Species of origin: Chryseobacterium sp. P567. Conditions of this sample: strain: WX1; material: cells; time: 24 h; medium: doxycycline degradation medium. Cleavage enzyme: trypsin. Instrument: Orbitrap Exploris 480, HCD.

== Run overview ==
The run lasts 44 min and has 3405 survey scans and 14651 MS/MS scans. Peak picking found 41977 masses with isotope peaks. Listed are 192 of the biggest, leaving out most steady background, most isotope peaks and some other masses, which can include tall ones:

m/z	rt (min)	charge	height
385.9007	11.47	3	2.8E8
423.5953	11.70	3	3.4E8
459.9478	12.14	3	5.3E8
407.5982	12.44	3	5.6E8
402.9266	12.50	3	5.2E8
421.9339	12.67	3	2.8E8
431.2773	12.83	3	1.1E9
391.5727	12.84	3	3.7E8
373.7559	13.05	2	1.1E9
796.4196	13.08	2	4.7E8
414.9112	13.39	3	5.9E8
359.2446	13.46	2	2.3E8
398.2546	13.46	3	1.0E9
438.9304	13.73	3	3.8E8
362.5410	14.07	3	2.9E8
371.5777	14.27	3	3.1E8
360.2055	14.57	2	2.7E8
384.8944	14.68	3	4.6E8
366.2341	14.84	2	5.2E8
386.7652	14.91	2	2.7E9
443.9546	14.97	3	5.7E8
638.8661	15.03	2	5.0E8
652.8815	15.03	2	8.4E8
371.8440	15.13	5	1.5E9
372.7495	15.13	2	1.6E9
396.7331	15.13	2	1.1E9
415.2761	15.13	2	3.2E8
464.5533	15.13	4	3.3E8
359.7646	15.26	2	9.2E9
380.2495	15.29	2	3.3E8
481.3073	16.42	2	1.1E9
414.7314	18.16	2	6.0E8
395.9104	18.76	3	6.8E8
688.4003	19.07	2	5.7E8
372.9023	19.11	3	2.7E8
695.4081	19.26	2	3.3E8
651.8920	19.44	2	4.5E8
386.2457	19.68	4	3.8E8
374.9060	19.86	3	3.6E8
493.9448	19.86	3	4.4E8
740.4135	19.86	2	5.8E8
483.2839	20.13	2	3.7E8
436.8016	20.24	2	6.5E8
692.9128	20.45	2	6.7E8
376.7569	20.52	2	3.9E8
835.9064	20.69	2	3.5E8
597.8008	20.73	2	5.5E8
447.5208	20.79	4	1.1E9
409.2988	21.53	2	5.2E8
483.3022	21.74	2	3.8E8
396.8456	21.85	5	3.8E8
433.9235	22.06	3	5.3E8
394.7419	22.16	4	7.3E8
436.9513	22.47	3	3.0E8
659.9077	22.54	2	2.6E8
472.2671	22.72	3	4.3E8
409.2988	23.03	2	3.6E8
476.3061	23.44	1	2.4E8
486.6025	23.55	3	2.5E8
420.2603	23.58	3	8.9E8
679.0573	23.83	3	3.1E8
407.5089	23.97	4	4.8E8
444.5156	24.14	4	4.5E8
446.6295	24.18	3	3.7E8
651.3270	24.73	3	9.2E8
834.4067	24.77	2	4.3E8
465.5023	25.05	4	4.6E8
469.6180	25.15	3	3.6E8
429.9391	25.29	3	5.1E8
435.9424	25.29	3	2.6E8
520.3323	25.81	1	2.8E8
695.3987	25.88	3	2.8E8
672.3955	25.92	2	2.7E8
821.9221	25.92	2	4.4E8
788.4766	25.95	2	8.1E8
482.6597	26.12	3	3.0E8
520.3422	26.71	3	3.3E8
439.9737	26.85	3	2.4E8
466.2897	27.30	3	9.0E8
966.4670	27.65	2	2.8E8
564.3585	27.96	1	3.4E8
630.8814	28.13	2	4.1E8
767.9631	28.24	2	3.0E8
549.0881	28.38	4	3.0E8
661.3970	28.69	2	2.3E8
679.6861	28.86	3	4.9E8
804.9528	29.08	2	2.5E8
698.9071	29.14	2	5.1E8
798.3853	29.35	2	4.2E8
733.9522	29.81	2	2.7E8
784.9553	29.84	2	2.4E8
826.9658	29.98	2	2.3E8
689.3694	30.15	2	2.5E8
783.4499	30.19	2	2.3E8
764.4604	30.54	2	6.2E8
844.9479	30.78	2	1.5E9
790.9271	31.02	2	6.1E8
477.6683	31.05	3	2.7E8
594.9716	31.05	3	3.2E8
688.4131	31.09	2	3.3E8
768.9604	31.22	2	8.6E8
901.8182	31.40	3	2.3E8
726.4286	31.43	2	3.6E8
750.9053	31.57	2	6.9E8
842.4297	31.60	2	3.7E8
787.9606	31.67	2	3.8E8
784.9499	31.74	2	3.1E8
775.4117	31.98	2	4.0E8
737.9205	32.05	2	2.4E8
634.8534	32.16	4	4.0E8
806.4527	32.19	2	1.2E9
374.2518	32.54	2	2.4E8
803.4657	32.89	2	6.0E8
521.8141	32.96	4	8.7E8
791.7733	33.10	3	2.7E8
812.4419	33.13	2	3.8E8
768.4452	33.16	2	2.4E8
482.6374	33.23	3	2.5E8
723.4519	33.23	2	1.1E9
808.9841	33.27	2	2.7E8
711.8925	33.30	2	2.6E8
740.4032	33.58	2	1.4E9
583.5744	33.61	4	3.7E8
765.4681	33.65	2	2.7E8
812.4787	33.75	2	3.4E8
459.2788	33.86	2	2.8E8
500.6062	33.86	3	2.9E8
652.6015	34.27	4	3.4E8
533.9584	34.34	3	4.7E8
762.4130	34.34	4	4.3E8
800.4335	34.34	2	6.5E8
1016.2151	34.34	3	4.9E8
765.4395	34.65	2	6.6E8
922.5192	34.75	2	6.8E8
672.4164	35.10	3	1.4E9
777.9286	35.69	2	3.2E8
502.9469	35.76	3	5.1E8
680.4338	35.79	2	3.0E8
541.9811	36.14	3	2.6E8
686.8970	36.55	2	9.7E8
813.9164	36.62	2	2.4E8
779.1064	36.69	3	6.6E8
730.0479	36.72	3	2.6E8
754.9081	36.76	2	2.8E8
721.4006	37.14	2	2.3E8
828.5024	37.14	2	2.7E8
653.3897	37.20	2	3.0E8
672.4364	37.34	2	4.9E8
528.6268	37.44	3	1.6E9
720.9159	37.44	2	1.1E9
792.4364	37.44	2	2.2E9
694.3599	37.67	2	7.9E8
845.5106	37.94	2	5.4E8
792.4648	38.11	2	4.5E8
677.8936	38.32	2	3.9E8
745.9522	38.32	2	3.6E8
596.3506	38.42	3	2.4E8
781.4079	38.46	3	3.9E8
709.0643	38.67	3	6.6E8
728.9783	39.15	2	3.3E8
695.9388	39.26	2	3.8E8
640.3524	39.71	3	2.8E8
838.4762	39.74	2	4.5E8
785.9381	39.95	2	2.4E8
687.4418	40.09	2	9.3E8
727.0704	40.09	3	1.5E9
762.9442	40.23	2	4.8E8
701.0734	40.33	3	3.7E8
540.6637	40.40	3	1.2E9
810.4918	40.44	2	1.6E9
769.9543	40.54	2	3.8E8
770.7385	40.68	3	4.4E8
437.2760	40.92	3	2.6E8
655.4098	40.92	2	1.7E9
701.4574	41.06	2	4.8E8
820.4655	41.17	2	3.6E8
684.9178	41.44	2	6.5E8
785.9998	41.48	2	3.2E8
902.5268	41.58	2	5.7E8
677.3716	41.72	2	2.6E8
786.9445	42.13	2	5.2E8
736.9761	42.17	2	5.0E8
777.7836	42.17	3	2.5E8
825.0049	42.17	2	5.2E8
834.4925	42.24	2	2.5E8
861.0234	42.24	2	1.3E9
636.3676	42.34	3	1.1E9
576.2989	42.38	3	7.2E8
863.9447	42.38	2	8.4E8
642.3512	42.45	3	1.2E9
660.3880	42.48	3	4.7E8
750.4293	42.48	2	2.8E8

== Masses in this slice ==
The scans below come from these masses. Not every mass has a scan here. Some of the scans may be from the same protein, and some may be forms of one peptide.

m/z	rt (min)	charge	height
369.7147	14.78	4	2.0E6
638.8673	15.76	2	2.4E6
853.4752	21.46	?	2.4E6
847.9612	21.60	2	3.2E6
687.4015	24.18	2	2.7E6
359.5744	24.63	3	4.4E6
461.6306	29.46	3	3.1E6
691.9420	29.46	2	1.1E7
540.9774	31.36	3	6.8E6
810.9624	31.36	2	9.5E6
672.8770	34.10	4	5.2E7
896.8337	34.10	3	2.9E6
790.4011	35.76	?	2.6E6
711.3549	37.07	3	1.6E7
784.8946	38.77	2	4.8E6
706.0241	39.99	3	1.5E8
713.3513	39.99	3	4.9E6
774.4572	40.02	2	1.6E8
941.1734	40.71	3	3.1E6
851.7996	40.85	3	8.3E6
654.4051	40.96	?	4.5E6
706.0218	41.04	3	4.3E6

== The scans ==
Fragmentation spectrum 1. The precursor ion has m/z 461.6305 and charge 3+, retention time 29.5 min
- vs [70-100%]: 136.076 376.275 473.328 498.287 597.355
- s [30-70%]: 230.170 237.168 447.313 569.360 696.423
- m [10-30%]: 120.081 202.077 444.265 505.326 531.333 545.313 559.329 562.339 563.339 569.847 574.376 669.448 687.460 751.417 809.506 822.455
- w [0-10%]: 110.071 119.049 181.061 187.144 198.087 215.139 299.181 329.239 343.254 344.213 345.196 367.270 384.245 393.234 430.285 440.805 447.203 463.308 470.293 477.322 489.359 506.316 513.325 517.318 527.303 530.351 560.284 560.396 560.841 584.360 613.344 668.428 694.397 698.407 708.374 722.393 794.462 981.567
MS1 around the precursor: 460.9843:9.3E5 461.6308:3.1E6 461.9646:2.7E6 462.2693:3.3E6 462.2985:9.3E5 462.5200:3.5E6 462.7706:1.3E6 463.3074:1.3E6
Interpretation: [+229.1629]-PGNVVLTPK[+229.1629] - secure
Peaks accounted for: 187.144 = internal LT-CO; 215.139 = internal LT; 230.170 = cleaved tag; 237.168 = y2++; 376.275 = y1+; 384.245 = b2+; 470.293 = a3+; 473.328 = y2+; 498.287 = b3+; 569.360 = a4+; 574.376 = y3+; 597.355 = b4+; 668.428 = a5+; 669.448 = y4-H2O+; 687.460 = y4+; 696.423 = b5+; 809.506 = b6+

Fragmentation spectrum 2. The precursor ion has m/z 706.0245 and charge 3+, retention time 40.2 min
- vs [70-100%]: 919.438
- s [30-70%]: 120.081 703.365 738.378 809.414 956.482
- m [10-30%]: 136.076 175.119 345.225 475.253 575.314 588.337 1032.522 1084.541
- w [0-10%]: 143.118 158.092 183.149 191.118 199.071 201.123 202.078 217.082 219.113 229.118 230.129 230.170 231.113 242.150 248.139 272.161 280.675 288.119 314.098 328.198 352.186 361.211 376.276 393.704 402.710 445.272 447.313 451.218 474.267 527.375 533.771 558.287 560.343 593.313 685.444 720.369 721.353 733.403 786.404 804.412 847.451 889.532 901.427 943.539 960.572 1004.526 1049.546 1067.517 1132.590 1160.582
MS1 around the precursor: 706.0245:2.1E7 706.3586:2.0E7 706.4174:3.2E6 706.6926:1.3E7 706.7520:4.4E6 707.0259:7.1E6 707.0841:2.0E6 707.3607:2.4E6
Interpretation: [+229.1629]-MNIDTDLQFAYTEGIR - secure
Peaks accounted for: 120.081 = immonium F; 136.076 = immonium Y; 158.092 = y1-NH3+; 175.119 = y1+; 191.118 = internal FA-CO; 199.071 = internal DT-H2O; 201.123 = internal ID-CO; 217.082 = internal DT; 219.113 = internal FA; 229.118 = internal ID; 230.170 = cleaved tag; 242.150 = internal LQ; 288.119 = internal TEG; 328.198 = y3-NH3+; 345.225 = y3+; 361.211 = b1+; 474.267 = y4+; 475.253 = b2+; 533.771 = y9-H2O++; 558.287 = y5-NH3+; 560.343 = a3+; 575.314 = y5+; 588.337 = b3+; 703.365 = b4+; 720.369 = y6-H2O+; 721.353 = y6-NH3+; 738.378 = y6+; 786.404 = b5-H2O+; 804.412 = b5+; 809.414 = y7+; 901.427 = b6-H2O+; 919.438 = b6+; 956.482 = y8+; 1004.526 = a7+; 1032.522 = b7+; 1067.517 = y9-NH3+; 1084.541 = y9+; 1132.590 = a8+; 1160.582 = b8+

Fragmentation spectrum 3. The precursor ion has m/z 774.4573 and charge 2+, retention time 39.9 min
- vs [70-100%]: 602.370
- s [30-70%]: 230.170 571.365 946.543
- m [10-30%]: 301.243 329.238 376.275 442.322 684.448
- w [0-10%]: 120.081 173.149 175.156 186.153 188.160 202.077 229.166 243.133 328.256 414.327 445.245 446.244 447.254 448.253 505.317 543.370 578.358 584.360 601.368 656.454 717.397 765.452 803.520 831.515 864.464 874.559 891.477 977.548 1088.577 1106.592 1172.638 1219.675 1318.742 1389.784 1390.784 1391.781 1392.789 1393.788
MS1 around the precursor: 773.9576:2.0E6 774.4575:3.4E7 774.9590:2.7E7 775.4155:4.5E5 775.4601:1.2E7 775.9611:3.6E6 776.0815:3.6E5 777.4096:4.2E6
Interpretation: [+229.1629]-VIEIFDPEK[+229.1629] - secure
Peaks accounted for: 120.081 = immonium F; 230.170 = cleaved tag; 243.133 = internal IE; 301.243 = a1+; 329.238 = b1+; 376.275 = y1+; 414.327 = a2+; 442.322 = b2+; 505.317 = y2+; 543.370 = a3+; 571.365 = b3+; 584.360 = y3-H2O+; 602.370 = y3+; 656.454 = a4+; 684.448 = b4+; 717.397 = y4+; 765.452 = precursor-H2O++; 803.520 = a5+; 831.515 = b5+; 864.464 = y5+; 946.543 = b6+; 977.548 = y6+; 1088.577 = y7-H2O+; 1106.592 = y7+; 1172.638 = b8+; 1219.675 = y8+

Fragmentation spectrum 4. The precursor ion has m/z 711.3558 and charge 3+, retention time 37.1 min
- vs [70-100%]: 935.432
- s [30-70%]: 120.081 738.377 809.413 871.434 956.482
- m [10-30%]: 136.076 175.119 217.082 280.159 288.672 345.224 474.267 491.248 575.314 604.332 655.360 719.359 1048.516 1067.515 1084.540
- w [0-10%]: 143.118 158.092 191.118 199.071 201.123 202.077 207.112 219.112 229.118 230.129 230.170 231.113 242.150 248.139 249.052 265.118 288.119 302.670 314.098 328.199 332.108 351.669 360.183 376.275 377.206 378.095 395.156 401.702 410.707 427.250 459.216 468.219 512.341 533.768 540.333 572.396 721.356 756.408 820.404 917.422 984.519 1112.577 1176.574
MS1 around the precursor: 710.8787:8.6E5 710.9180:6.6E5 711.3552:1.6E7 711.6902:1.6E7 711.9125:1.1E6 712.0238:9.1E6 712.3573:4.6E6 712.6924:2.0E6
Against scan 2, this peptide measures about 15.99 Da heavier. The peaks in common include that scan's y1+, y3+, y4+, y5+, y6+, y7+, y8+ and y9+. Moved by the same mass: that scan's b1+ to 377.206, b2+ to 491.248, b3+ to 604.332, b4+ to 719.359, b5+ to 820.404.
Interpretation: [+229.1629]-M[+15.9949]NIDTDLQFAYTEGIR - secure
Peaks accounted for: 120.081 = immonium F; 136.076 = immonium Y; 158.092 = y1-NH3+; 175.119 = y1+; 191.118 = internal FA-CO; 199.071 = internal DT-H2O; 201.123 = internal ID-CO; 217.082 = internal DT; 219.112 = internal FA; 229.118 = internal ID; 230.170 = cleaved tag; 242.150 = internal LQ; 265.118 = internal YT; 288.119 = internal TEG; 314.098 = internal DTD-H2O; 328.199 = y3-NH3+; 332.108 = internal DTD; 345.224 = y3+; 377.206 = b1+; 427.250 = b2-CH4SO+; 474.267 = y4+; 491.248 = b2+; 533.768 = y9-H2O++; 540.333 = b3-CH4SO+; 575.314 = y5+; 604.332 = b3+; 655.360 = b4-CH4SO+; 719.359 = b4+; 721.356 = y6-NH3+; 738.377 = y6+; 756.408 = b5-CH4SO+; 809.413 = y7+; 820.404 = b5+; 871.434 = b6-CH4SO+; 917.422 = b6-H2O+; 935.432 = b6+; 956.482 = y8+; 984.519 = b7-CH4SO+; 1048.516 = b7+; 1067.515 = y9-NH3+; 1084.540 = y9+; 1112.577 = b8-CH4SO+; 1176.574 = b8+

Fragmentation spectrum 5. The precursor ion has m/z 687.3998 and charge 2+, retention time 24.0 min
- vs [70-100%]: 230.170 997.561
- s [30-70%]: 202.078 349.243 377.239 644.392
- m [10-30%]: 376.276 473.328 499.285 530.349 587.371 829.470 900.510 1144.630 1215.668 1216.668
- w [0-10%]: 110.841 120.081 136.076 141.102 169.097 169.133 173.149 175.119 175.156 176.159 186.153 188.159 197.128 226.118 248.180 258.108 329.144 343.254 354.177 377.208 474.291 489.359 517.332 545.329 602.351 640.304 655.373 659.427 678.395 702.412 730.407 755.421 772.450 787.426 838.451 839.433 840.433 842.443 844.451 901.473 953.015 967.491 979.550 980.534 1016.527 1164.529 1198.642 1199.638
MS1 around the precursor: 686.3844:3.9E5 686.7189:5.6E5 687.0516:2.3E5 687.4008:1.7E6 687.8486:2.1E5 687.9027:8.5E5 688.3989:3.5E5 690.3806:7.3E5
Interpretation: [+229.1629]-FPAGQGGGPK[+229.1629] - secure
Peaks accounted for: 120.081 = immonium F; 141.102 = internal PA-CO; 169.097 = internal PA; 226.118 = internal PAG; 230.170 = cleaved tag; 349.243 = a1+; 354.177 = internal PAGQ; 376.276 = y1+; 377.239 = b1+; 473.328 = y2+; 474.291 = b2+; 499.285 = y9++; 517.332 = a3+; 530.349 = y3+; 545.329 = b3+; 587.371 = y4+; 602.351 = b4+; 644.392 = y5+; 678.395 = precursor-H2O++; 702.412 = a5+; 730.407 = b5+; 755.421 = y6-NH3+; 772.450 = y6+; 787.426 = b6+; 829.470 = y7+; 844.451 = b7+; 900.510 = y8+; 901.473 = b8+; 997.561 = y9+

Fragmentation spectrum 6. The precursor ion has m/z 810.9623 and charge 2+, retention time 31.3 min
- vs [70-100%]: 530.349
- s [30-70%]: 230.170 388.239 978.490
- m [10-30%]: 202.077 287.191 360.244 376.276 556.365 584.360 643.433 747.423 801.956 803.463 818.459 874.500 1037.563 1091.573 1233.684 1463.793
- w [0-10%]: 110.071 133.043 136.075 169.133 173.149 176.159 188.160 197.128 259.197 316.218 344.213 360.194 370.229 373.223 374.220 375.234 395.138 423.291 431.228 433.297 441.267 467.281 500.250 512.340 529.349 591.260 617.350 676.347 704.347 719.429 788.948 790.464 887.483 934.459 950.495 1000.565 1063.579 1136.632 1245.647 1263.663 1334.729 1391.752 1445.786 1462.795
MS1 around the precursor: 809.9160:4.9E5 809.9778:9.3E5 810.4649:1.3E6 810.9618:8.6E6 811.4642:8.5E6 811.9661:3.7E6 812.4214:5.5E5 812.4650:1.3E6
Interpretation: [+229.1629]-GTPVYAC[+57.0215]LPGK[+229.1629] - secure
Peaks accounted for: 133.043 = immonium C(cam); 136.075 = immonium Y; 169.133 = internal PV-CO; 197.128 = internal PV; 230.170 = cleaved tag; 259.197 = a1+; 287.191 = b1+; 360.244 = a2+; 370.229 = b2-H2O+; 376.276 = y1+; 388.239 = b2+; 395.138 = internal YAC[+57.0215]; 431.228 = internal PVYA; 433.297 = y2+; 467.281 = b3-H2O+; 512.340 = y3-H2O+; 530.349 = y3+; 556.365 = a4+; 584.360 = b4+; 591.260 = internal PVYAC[+57.0215]; 617.350 = y9++; 643.433 = y4+; 704.347 = internal PVYAC[+57.0215]L; 719.429 = a5+; 747.423 = b5+; 790.464 = a6+; 801.956 = precursor-H2O++; 803.463 = y5+; 818.459 = b6+; 874.500 = y6+; 950.495 = a7+; 978.490 = b7+; 1037.563 = y7+; 1063.579 = a8+; 1091.573 = b8+; 1136.632 = y8+; 1233.684 = y9+; 1245.647 = b10+; 1334.729 = y10+

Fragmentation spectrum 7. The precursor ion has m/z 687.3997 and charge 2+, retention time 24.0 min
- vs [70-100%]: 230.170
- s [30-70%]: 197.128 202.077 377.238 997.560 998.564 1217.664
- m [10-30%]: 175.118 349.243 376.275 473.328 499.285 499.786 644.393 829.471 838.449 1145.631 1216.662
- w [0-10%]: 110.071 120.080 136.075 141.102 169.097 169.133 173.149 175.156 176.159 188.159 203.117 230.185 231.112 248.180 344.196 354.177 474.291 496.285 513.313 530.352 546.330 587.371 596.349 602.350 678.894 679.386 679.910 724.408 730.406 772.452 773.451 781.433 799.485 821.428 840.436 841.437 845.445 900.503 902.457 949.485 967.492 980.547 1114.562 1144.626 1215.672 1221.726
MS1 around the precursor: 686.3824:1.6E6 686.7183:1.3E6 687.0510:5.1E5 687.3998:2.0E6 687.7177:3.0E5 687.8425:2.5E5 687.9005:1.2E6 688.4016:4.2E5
The same precursor as scan 5 and at about the same time. The peaks in common include scan 5's y3+, y4+, y5+, y6+, y7+, y8+, y9+ and y9++.
Interpretation: [+229.1629]-FPAGQGGGPK[+229.1629] - secure
Peaks accounted for: 120.080 = immonium F; 230.170 = cleaved tag; 349.243 = a1+; 354.177 = internal PAGQ; 376.275 = y1+; 377.238 = b1+; 473.328 = y2+; 474.291 = b2+; 499.285 = y9++; 499.786 = y9++ isotope; 530.352 = y3+; 587.371 = y4+; 602.350 = b4+; 644.393 = y5+; 678.894 = precursor-NH3++; 730.406 = b5+; 772.452 = y6+; 829.471 = y7+; 900.503 = y8+; 997.560 = y9+

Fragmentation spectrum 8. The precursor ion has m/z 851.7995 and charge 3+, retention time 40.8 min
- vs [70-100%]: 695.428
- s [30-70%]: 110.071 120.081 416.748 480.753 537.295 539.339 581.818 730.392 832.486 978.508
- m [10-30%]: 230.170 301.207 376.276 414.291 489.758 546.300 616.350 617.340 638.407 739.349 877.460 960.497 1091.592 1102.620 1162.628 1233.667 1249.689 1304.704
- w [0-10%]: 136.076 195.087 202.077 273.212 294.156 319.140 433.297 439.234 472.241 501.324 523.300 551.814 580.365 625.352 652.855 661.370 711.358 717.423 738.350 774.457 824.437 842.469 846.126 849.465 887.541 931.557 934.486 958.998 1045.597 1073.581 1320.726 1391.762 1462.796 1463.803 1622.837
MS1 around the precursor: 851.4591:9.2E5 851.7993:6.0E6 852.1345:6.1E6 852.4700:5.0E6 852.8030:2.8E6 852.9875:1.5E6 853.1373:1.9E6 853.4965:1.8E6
Interpretation: [+229.1629]-AISDNFTIAAAFGNVHGVYK[+229.1629] - secure
Peaks accounted for: 110.071 = immonium H; 120.081 = immonium F; 136.076 = immonium Y; 195.087 = internal HG; 230.170 = cleaved tag; 273.212 = a1+; 294.156 = internal VHG; 301.207 = b1+; 319.140 = internal FGN; 376.276 = y1+; 414.291 = b2+; 416.748 = y5++; 501.324 = b3+; 523.300 = y7++; 539.339 = y2+; 551.814 = y8++; 616.350 = b4+; 625.352 = y9++; 638.407 = y3+; 695.428 = y4+; 730.392 = b5+; 832.486 = y5+; 846.126 = precursor-NH3+++; 849.465 = a6+; 877.460 = b6+; 931.557 = y6+; 960.497 = b7-H2O+; 978.508 = b7+; 1045.597 = y7+; 1073.581 = b8-H2O+; 1091.592 = b8+; 1102.620 = y8+; 1162.628 = b9+; 1233.667 = b10+; 1249.689 = y9+; 1304.704 = b11+; 1320.726 = y10+; 1391.762 = y11+; 1462.796 = y12+; 1463.803 = y12+ isotope; 1622.837 = b14+

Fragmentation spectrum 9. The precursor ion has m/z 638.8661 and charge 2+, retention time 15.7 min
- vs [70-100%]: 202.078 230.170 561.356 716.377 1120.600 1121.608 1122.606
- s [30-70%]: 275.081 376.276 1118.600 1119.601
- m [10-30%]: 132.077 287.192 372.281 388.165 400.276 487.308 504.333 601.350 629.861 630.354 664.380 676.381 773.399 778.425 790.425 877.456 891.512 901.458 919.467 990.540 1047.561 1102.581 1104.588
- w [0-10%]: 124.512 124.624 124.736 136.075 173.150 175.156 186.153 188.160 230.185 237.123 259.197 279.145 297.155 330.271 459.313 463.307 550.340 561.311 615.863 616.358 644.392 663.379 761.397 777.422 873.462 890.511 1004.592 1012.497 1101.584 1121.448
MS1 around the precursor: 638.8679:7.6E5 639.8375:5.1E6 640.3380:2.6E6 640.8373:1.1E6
Interpretation: [+229.1629]-GLSNDGQK[+229.1629] - secure
Peaks accounted for: 230.170 = cleaved tag; 259.197 = a1+; 287.192 = b1+; 372.281 = a2+; 376.276 = y1+; 400.276 = b2+; 459.313 = a3+; 487.308 = b3+; 504.333 = y2+; 561.356 = y3+; 601.350 = b4+; 629.861 = precursor-H2O++; 630.354 = precursor-NH3++; 676.381 = y4+; 716.377 = b5+; 773.399 = b6+; 790.425 = y5+; 873.462 = a7+; 877.456 = y6+; 901.458 = b7+; 990.540 = y7+

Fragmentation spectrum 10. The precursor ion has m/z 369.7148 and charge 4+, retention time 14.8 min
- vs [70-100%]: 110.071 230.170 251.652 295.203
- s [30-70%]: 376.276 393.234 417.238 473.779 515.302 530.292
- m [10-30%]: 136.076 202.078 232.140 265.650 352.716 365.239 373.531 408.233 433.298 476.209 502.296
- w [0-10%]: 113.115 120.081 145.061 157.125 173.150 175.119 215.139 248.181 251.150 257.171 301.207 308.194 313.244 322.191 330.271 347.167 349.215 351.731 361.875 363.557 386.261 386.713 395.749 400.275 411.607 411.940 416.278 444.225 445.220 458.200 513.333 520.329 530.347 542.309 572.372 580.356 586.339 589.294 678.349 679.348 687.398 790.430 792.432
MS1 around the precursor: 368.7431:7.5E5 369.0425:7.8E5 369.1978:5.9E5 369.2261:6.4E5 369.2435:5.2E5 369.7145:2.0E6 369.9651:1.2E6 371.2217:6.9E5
Interpretation: [+229.1629]-YHLEDGRK[+229.1629] - secure
Peaks accounted for: 110.071 = immonium H; 136.076 = immonium Y; 230.170 = cleaved tag; 251.150 = internal HL; 265.650 = b2++; 295.203 = y3++; 322.191 = b3++; 352.716 = y4++; 361.875 = y7+++; 365.239 = a1+; 376.276 = y1+; 386.713 = b4++; 393.234 = b1+; 408.233 = y5-H2O++; 417.238 = y5++; 444.225 = b5++; 458.200 = internal EDGR; 473.779 = y6++; 502.296 = a2+; 530.292 = b2+; 542.309 = y7++; 572.372 = y3-NH3+; 687.398 = y4-NH3+

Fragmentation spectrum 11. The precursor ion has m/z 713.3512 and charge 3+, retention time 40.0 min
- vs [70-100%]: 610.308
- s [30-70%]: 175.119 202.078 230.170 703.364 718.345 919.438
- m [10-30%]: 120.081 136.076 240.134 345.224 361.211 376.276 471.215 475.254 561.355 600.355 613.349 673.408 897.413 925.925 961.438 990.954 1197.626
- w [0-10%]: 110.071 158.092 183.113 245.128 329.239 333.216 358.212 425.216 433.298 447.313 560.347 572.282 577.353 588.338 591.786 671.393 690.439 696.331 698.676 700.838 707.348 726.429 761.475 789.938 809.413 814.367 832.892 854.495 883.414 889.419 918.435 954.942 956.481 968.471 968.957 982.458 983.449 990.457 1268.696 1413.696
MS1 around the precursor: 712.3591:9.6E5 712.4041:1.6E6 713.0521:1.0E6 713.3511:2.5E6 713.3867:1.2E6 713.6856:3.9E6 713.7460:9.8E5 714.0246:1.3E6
Against scan 2, the neutral mass is about 21.98 Da heavier. The peaks in common include scan 2's b1+, b2+, b3+, b4+, y1+, y3+, y7+ and y8+.
Interpretation: [+229.1629]-MNIDTDLQFAYTEGIR with a sodium ion in place of a proton (+21.982 Da); the site is not settled - probable
Peaks accounted for: 120.081 = immonium F; 136.076 = immonium Y; 158.092 = y1-NH3+; 175.119 = y1+; 230.170 = cleaved tag; 333.216 = a1+; 345.224 = y3+; 361.211 = b1+; 475.254 = b2+; 560.347 = a3+; 588.338 = b3+; 703.364 = b4+; 707.348 = precursor-H2O+++; 718.345 = y12++; 809.413 = y7+; 889.419 = y15++; 956.481 = y8+; 1197.626 = y10+

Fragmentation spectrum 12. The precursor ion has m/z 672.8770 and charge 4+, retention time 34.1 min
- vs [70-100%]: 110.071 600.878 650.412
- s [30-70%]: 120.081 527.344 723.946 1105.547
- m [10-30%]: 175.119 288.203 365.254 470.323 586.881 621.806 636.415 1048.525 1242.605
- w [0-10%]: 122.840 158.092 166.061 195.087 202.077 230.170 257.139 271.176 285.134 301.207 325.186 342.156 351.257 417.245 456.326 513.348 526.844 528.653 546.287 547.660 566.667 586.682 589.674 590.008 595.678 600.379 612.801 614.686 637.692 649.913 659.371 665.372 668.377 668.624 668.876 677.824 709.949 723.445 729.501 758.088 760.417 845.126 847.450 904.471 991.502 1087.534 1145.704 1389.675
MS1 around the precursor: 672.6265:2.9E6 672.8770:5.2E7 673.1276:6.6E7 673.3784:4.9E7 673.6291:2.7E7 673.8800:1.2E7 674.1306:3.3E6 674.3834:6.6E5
Interpretation: [+229.1629]-AAK[+229.1629]PINFVFHGGSGSTLEEIR - secure
Peaks accounted for: 110.071 = immonium H; 120.081 = immonium F; 158.092 = y1-NH3+; 175.119 = y1+; 195.087 = internal HG; 230.170 = cleaved tag; 257.139 = internal FH-CO; 271.176 = y2-NH3+; 285.134 = internal FH; 288.203 = y2+; 301.207 = b1+; 325.186 = internal PIN; 342.156 = internal FHG; 365.254 = b3++; 417.245 = y3+; 470.323 = b5++; 527.344 = b6++; 528.653 = b10+++; 546.287 = y4+; 547.660 = b11+++; 566.667 = b12+++; 595.678 = b13+++; 600.878 = b7++; 612.801 = y12-H2O++; 614.686 = b14+++; 621.806 = y12++; 650.412 = b8++; 659.371 = y5+; 668.377 = precursor-H2O++++; 668.624 = precursor-NH3++++; 668.876 = precursor-NH3++++ isotope; 723.946 = b9++; 729.501 = b3+; 758.088 = b18+++; 760.417 = y6+; 847.450 = y7+; 904.471 = y8+; 991.502 = y9+; 1048.525 = y10+; 1087.534 = y11-H2O+; 1105.547 = y11+; 1242.605 = y12+; 1389.675 = y13+

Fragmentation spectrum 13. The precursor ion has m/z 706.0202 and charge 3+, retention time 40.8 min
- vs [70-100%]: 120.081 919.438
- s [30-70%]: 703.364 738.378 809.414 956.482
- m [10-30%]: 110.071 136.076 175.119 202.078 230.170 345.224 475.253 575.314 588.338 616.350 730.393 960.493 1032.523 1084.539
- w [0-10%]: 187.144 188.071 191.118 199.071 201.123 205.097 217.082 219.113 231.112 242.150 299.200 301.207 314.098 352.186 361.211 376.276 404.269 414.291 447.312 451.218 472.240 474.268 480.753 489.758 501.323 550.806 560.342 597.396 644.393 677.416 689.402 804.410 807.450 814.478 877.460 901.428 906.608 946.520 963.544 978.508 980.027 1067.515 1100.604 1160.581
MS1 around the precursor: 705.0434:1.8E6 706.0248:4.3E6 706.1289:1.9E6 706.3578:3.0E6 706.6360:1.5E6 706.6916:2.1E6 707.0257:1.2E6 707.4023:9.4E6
The same precursor as scan 2. The peaks in common include scan 2's y1+, y3+, y4+, y5+, y6+, y7+, y8+ and y9+.
Interpretation: [+229.1629]-MNIDTDLQFAYTEGIR - probable
Peaks accounted for: 120.081 = immonium F; 136.076 = immonium Y; 175.119 = y1+; 191.118 = internal FA-CO; 199.071 = internal DT-H2O; 217.082 = internal DT; 219.113 = internal FA; 230.170 = cleaved tag; 242.150 = internal LQ; 345.224 = y3+; 361.211 = b1+; 474.268 = y4+; 475.253 = b2+; 560.342 = a3+; 575.314 = y5+; 588.338 = b3+; 703.364 = b4+; 738.378 = y6+; 804.410 = b5+; 809.414 = y7+; 901.428 = b6-H2O+; 919.438 = b6+; 956.482 = y8+; 1032.523 = b7+; 1067.515 = y9-NH3+; 1084.539 = y9+; 1160.581 = b8+

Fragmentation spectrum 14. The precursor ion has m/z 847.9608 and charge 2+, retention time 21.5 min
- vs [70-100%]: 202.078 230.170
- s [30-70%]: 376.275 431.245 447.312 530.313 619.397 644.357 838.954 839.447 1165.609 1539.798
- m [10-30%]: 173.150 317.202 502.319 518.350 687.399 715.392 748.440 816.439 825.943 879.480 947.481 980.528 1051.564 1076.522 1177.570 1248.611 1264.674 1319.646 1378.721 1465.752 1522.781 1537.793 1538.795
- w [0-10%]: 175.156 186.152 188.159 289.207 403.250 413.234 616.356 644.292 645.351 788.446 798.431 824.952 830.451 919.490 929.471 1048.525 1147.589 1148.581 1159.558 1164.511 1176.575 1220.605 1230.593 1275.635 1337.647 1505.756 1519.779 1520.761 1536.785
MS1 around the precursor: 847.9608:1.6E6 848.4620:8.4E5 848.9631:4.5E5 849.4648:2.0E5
Interpretation: [+229.1629]-SNVNATMETAAK[+229.1629] - secure
Peaks accounted for: 230.170 = cleaved tag; 289.207 = a1+; 317.202 = b1+; 376.275 = y1+; 403.250 = a2+; 413.234 = b2-H2O+; 431.245 = b2+; 447.312 = y2+; 502.319 = a3+; 518.350 = y3+; 530.313 = b3+; 619.397 = y4+; 644.357 = b4+; 687.399 = a5+; 715.392 = b5+; 748.440 = y5+; 788.446 = a6+; 798.431 = b6-H2O+; 816.439 = b6+; 838.954 = precursor-H2O++; 839.447 = precursor-NH3++; 879.480 = y6+; 919.490 = a7+; 929.471 = b7-H2O+; 947.481 = b7+; 980.528 = y7+; 1048.525 = a8+; 1051.564 = y8+; 1076.522 = b8+; 1147.589 = y9-H2O+; 1148.581 = y9-NH3+; 1159.558 = b9-H2O+; 1165.609 = y9+; 1177.570 = b9+; 1220.605 = a10+; 1230.593 = b10-H2O+; 1248.611 = b10+; 1264.674 = y10+; 1319.646 = b11+; 1378.721 = y11+

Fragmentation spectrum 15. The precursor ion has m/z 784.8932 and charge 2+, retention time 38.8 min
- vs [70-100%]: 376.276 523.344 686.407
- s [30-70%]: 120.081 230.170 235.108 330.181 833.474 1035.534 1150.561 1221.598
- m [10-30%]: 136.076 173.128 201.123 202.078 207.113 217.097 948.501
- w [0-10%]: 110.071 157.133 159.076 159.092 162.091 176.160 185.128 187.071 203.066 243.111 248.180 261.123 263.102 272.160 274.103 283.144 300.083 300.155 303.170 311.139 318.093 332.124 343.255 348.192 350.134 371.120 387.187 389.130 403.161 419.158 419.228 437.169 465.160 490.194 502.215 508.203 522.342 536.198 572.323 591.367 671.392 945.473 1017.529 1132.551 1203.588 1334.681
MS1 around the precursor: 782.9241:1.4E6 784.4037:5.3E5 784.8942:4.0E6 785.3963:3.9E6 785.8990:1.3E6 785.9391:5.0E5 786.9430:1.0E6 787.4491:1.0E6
Interpretation: FSIADSDFYFK[+229.1629] - secure
Peaks accounted for: 120.081 = immonium F; 136.076 = immonium Y; 157.133 = internal IA-CO; 159.076 = internal AD-CO; 173.128 = internal SI-CO; 185.128 = internal IA; 187.071 = internal AD; 201.123 = internal SI; 203.066 = internal DS; 207.113 = a2+; 217.097 = b2-H2O+; 230.170 = cleaved tag; 235.108 = b2+; 263.102 = internal DF; 272.160 = internal SIA; 274.103 = internal ADS; 283.144 = internal FY-CO; 300.083 = internal DSD-H2O; 300.155 = internal IAD; 311.139 = internal FY; 318.093 = internal DSD; 330.181 = b3-H2O+; 332.124 = internal SDF-H2O; 348.192 = b3+; 350.134 = internal SDF; 376.276 = y1+; 387.187 = internal SIAD; 389.130 = internal ADSD; 419.228 = b4+; 465.160 = internal DSDF; 523.344 = y2+; 686.407 = y3+; 833.474 = y4+; 948.501 = y5+; 1017.529 = y6-H2O+; 1035.534 = y6+; 1132.551 = y7-H2O+; 1150.561 = y7+; 1203.588 = y8-H2O+; 1221.598 = y8+; 1334.681 = y9+

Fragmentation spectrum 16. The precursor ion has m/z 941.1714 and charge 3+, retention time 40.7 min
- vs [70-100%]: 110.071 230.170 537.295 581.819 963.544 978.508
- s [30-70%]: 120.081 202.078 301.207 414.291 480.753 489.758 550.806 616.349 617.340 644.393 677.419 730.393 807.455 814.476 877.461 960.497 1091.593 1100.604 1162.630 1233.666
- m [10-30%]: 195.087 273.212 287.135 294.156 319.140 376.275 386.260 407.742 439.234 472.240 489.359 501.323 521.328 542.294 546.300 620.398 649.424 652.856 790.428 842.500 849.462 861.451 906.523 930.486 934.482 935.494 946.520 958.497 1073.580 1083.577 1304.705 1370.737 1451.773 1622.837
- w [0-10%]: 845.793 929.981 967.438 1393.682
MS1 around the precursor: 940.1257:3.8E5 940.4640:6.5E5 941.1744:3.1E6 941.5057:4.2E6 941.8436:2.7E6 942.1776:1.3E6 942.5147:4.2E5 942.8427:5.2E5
Relative to scan 8, this peptide measures about 268.12 Da heavier. The peaks in common include that scan's b5+, b6+, b7+, b8+, b9+, b10+, b11+ and b14+. Moved by the same mass: that scan's y1+ to 644.393 (y4+ here), y2+ to 807.455 (y5+ here), y3+ to 906.523 (y6+ here), y4+ to 963.544 (y7+ here), y5+ to 1100.604 (y8+ here).
Interpretation: [+229.1629]-AISDNFTIAAAFGNVHGVYK[+229.1629]PGN - secure
Peaks accounted for: 110.071 = immonium H; 120.081 = immonium F; 195.087 = internal HG; 230.170 = cleaved tag; 273.212 = a1+; 287.135 = y3+; 294.156 = internal VHG; 301.207 = b1+; 319.140 = internal FGN; 414.291 = b2+; 501.323 = b3+; 521.328 = internal YK[+229.1629]; 542.294 = y8-NH3++; 550.806 = y8++; 616.349 = b4+; 620.398 = internal VYK[+229.1629]; 644.393 = y4+; 677.419 = internal GVYK[+229.1629]; 730.393 = b5+; 790.428 = y5-NH3+; 807.455 = y5+; 849.462 = a6+; 877.461 = b6+; 906.523 = y6+; 929.981 = b16++; 930.486 = b16++ isotope; 935.494 = precursor-NH3+++; 946.520 = y7-NH3+; 958.497 = b17++; 960.497 = b7-H2O+; 963.544 = y7+; 978.508 = b7+; 1073.580 = b8-H2O+; 1083.577 = y8-NH3+; 1091.593 = b8+; 1100.604 = y8+; 1162.630 = b9+; 1233.666 = b10+; 1304.705 = b11+; 1370.737 = y11+; 1451.773 = b12+; 1622.837 = b14+

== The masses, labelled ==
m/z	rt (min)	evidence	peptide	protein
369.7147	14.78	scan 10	[+229.1629]-YHLEDGRK[+229.1629]	Activator of HSP90 ATPase (A0A411DM70)
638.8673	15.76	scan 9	[+229.1629]-GLSNDGQK[+229.1629]	fbaA
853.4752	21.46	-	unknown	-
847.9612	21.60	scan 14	[+229.1629]-SNVNATMETAAK[+229.1629]	fbaA
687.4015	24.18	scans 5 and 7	[+229.1629]-FPAGQGGGPK[+229.1629]	a variant or close relative of M23ase beta-sheet core domain-containing protein (A0A411DQR3)
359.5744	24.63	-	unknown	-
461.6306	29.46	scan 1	[+229.1629]-PGNVVLTPK[+229.1629]	fbaA
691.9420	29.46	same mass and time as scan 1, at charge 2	[+229.1629]-PGNVVLTPK[+229.1629]	fbaA
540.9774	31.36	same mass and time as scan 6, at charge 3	[+229.1629]-GTPVYAC[+57.0215]LPGK[+229.1629]	M23ase beta-sheet core domain-containing protein (A0A411DQR3)
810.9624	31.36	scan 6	[+229.1629]-GTPVYAC[+57.0215]LPGK[+229.1629]	M23ase beta-sheet core domain-containing protein (A0A411DQR3)
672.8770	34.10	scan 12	[+229.1629]-AAK[+229.1629]PINFVFHGGSGSTLEEIR	fbaA
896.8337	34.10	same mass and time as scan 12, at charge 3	[+229.1629]-AAK[+229.1629]PINFVFHGGSGSTLEEIR	fbaA
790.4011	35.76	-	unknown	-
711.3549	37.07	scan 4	[+229.1629]-M[+15.9949]NIDTDLQFAYTEGIR	fbaA
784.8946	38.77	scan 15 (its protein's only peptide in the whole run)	FSIADSDFYFK[+229.1629]	DNA-binding response regulator (A0AAD0YZ03) (rests on one peptide)
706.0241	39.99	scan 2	[+229.1629]-MNIDTDLQFAYTEGIR	fbaA
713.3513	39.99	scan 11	[+229.1629]-MNIDTDLQFAYTEGIR with a sodium ion in place of a proton (+21.982 Da) (unlocalised)	fbaA
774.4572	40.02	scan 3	[+229.1629]-VIEIFDPEK[+229.1629]	Activator of HSP90 ATPase (A0A411DM70)
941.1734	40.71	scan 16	[+229.1629]-AISDNFTIAAAFGNVHGVYK[+229.1629]PGN	fbaA
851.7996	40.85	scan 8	[+229.1629]-AISDNFTIAAAFGNVHGVYK[+229.1629]	fbaA
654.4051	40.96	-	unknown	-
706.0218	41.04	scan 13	[+229.1629]-MNIDTDLQFAYTEGIR	fbaA

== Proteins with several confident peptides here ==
- Scans 1, 2, 4, 8, 9, 11, 12, 13, 14 and 16: 7 peptides of Fructose-bisphosphate aldolase (fbaA, A0A411DRX4, Chryseobacterium indologenes). These scans cover residues 38-49, 70-77, 208-236, 252-272 and 282-297 of its 356 residues.
- Scans 3 and 10: 2 peptides of Activator of HSP90 ATPase (EU348_09775, A0A411DM70, Chryseobacterium indologenes). These scans cover residues 82-89 and 104-112 of its 137 residues.
- Scans 5, 6 and 7: 2 peptides of M23ase beta-sheet core domain-containing protein (EU348_16550, A0A411DQR3, Chryseobacterium indologenes) or of its close relatives.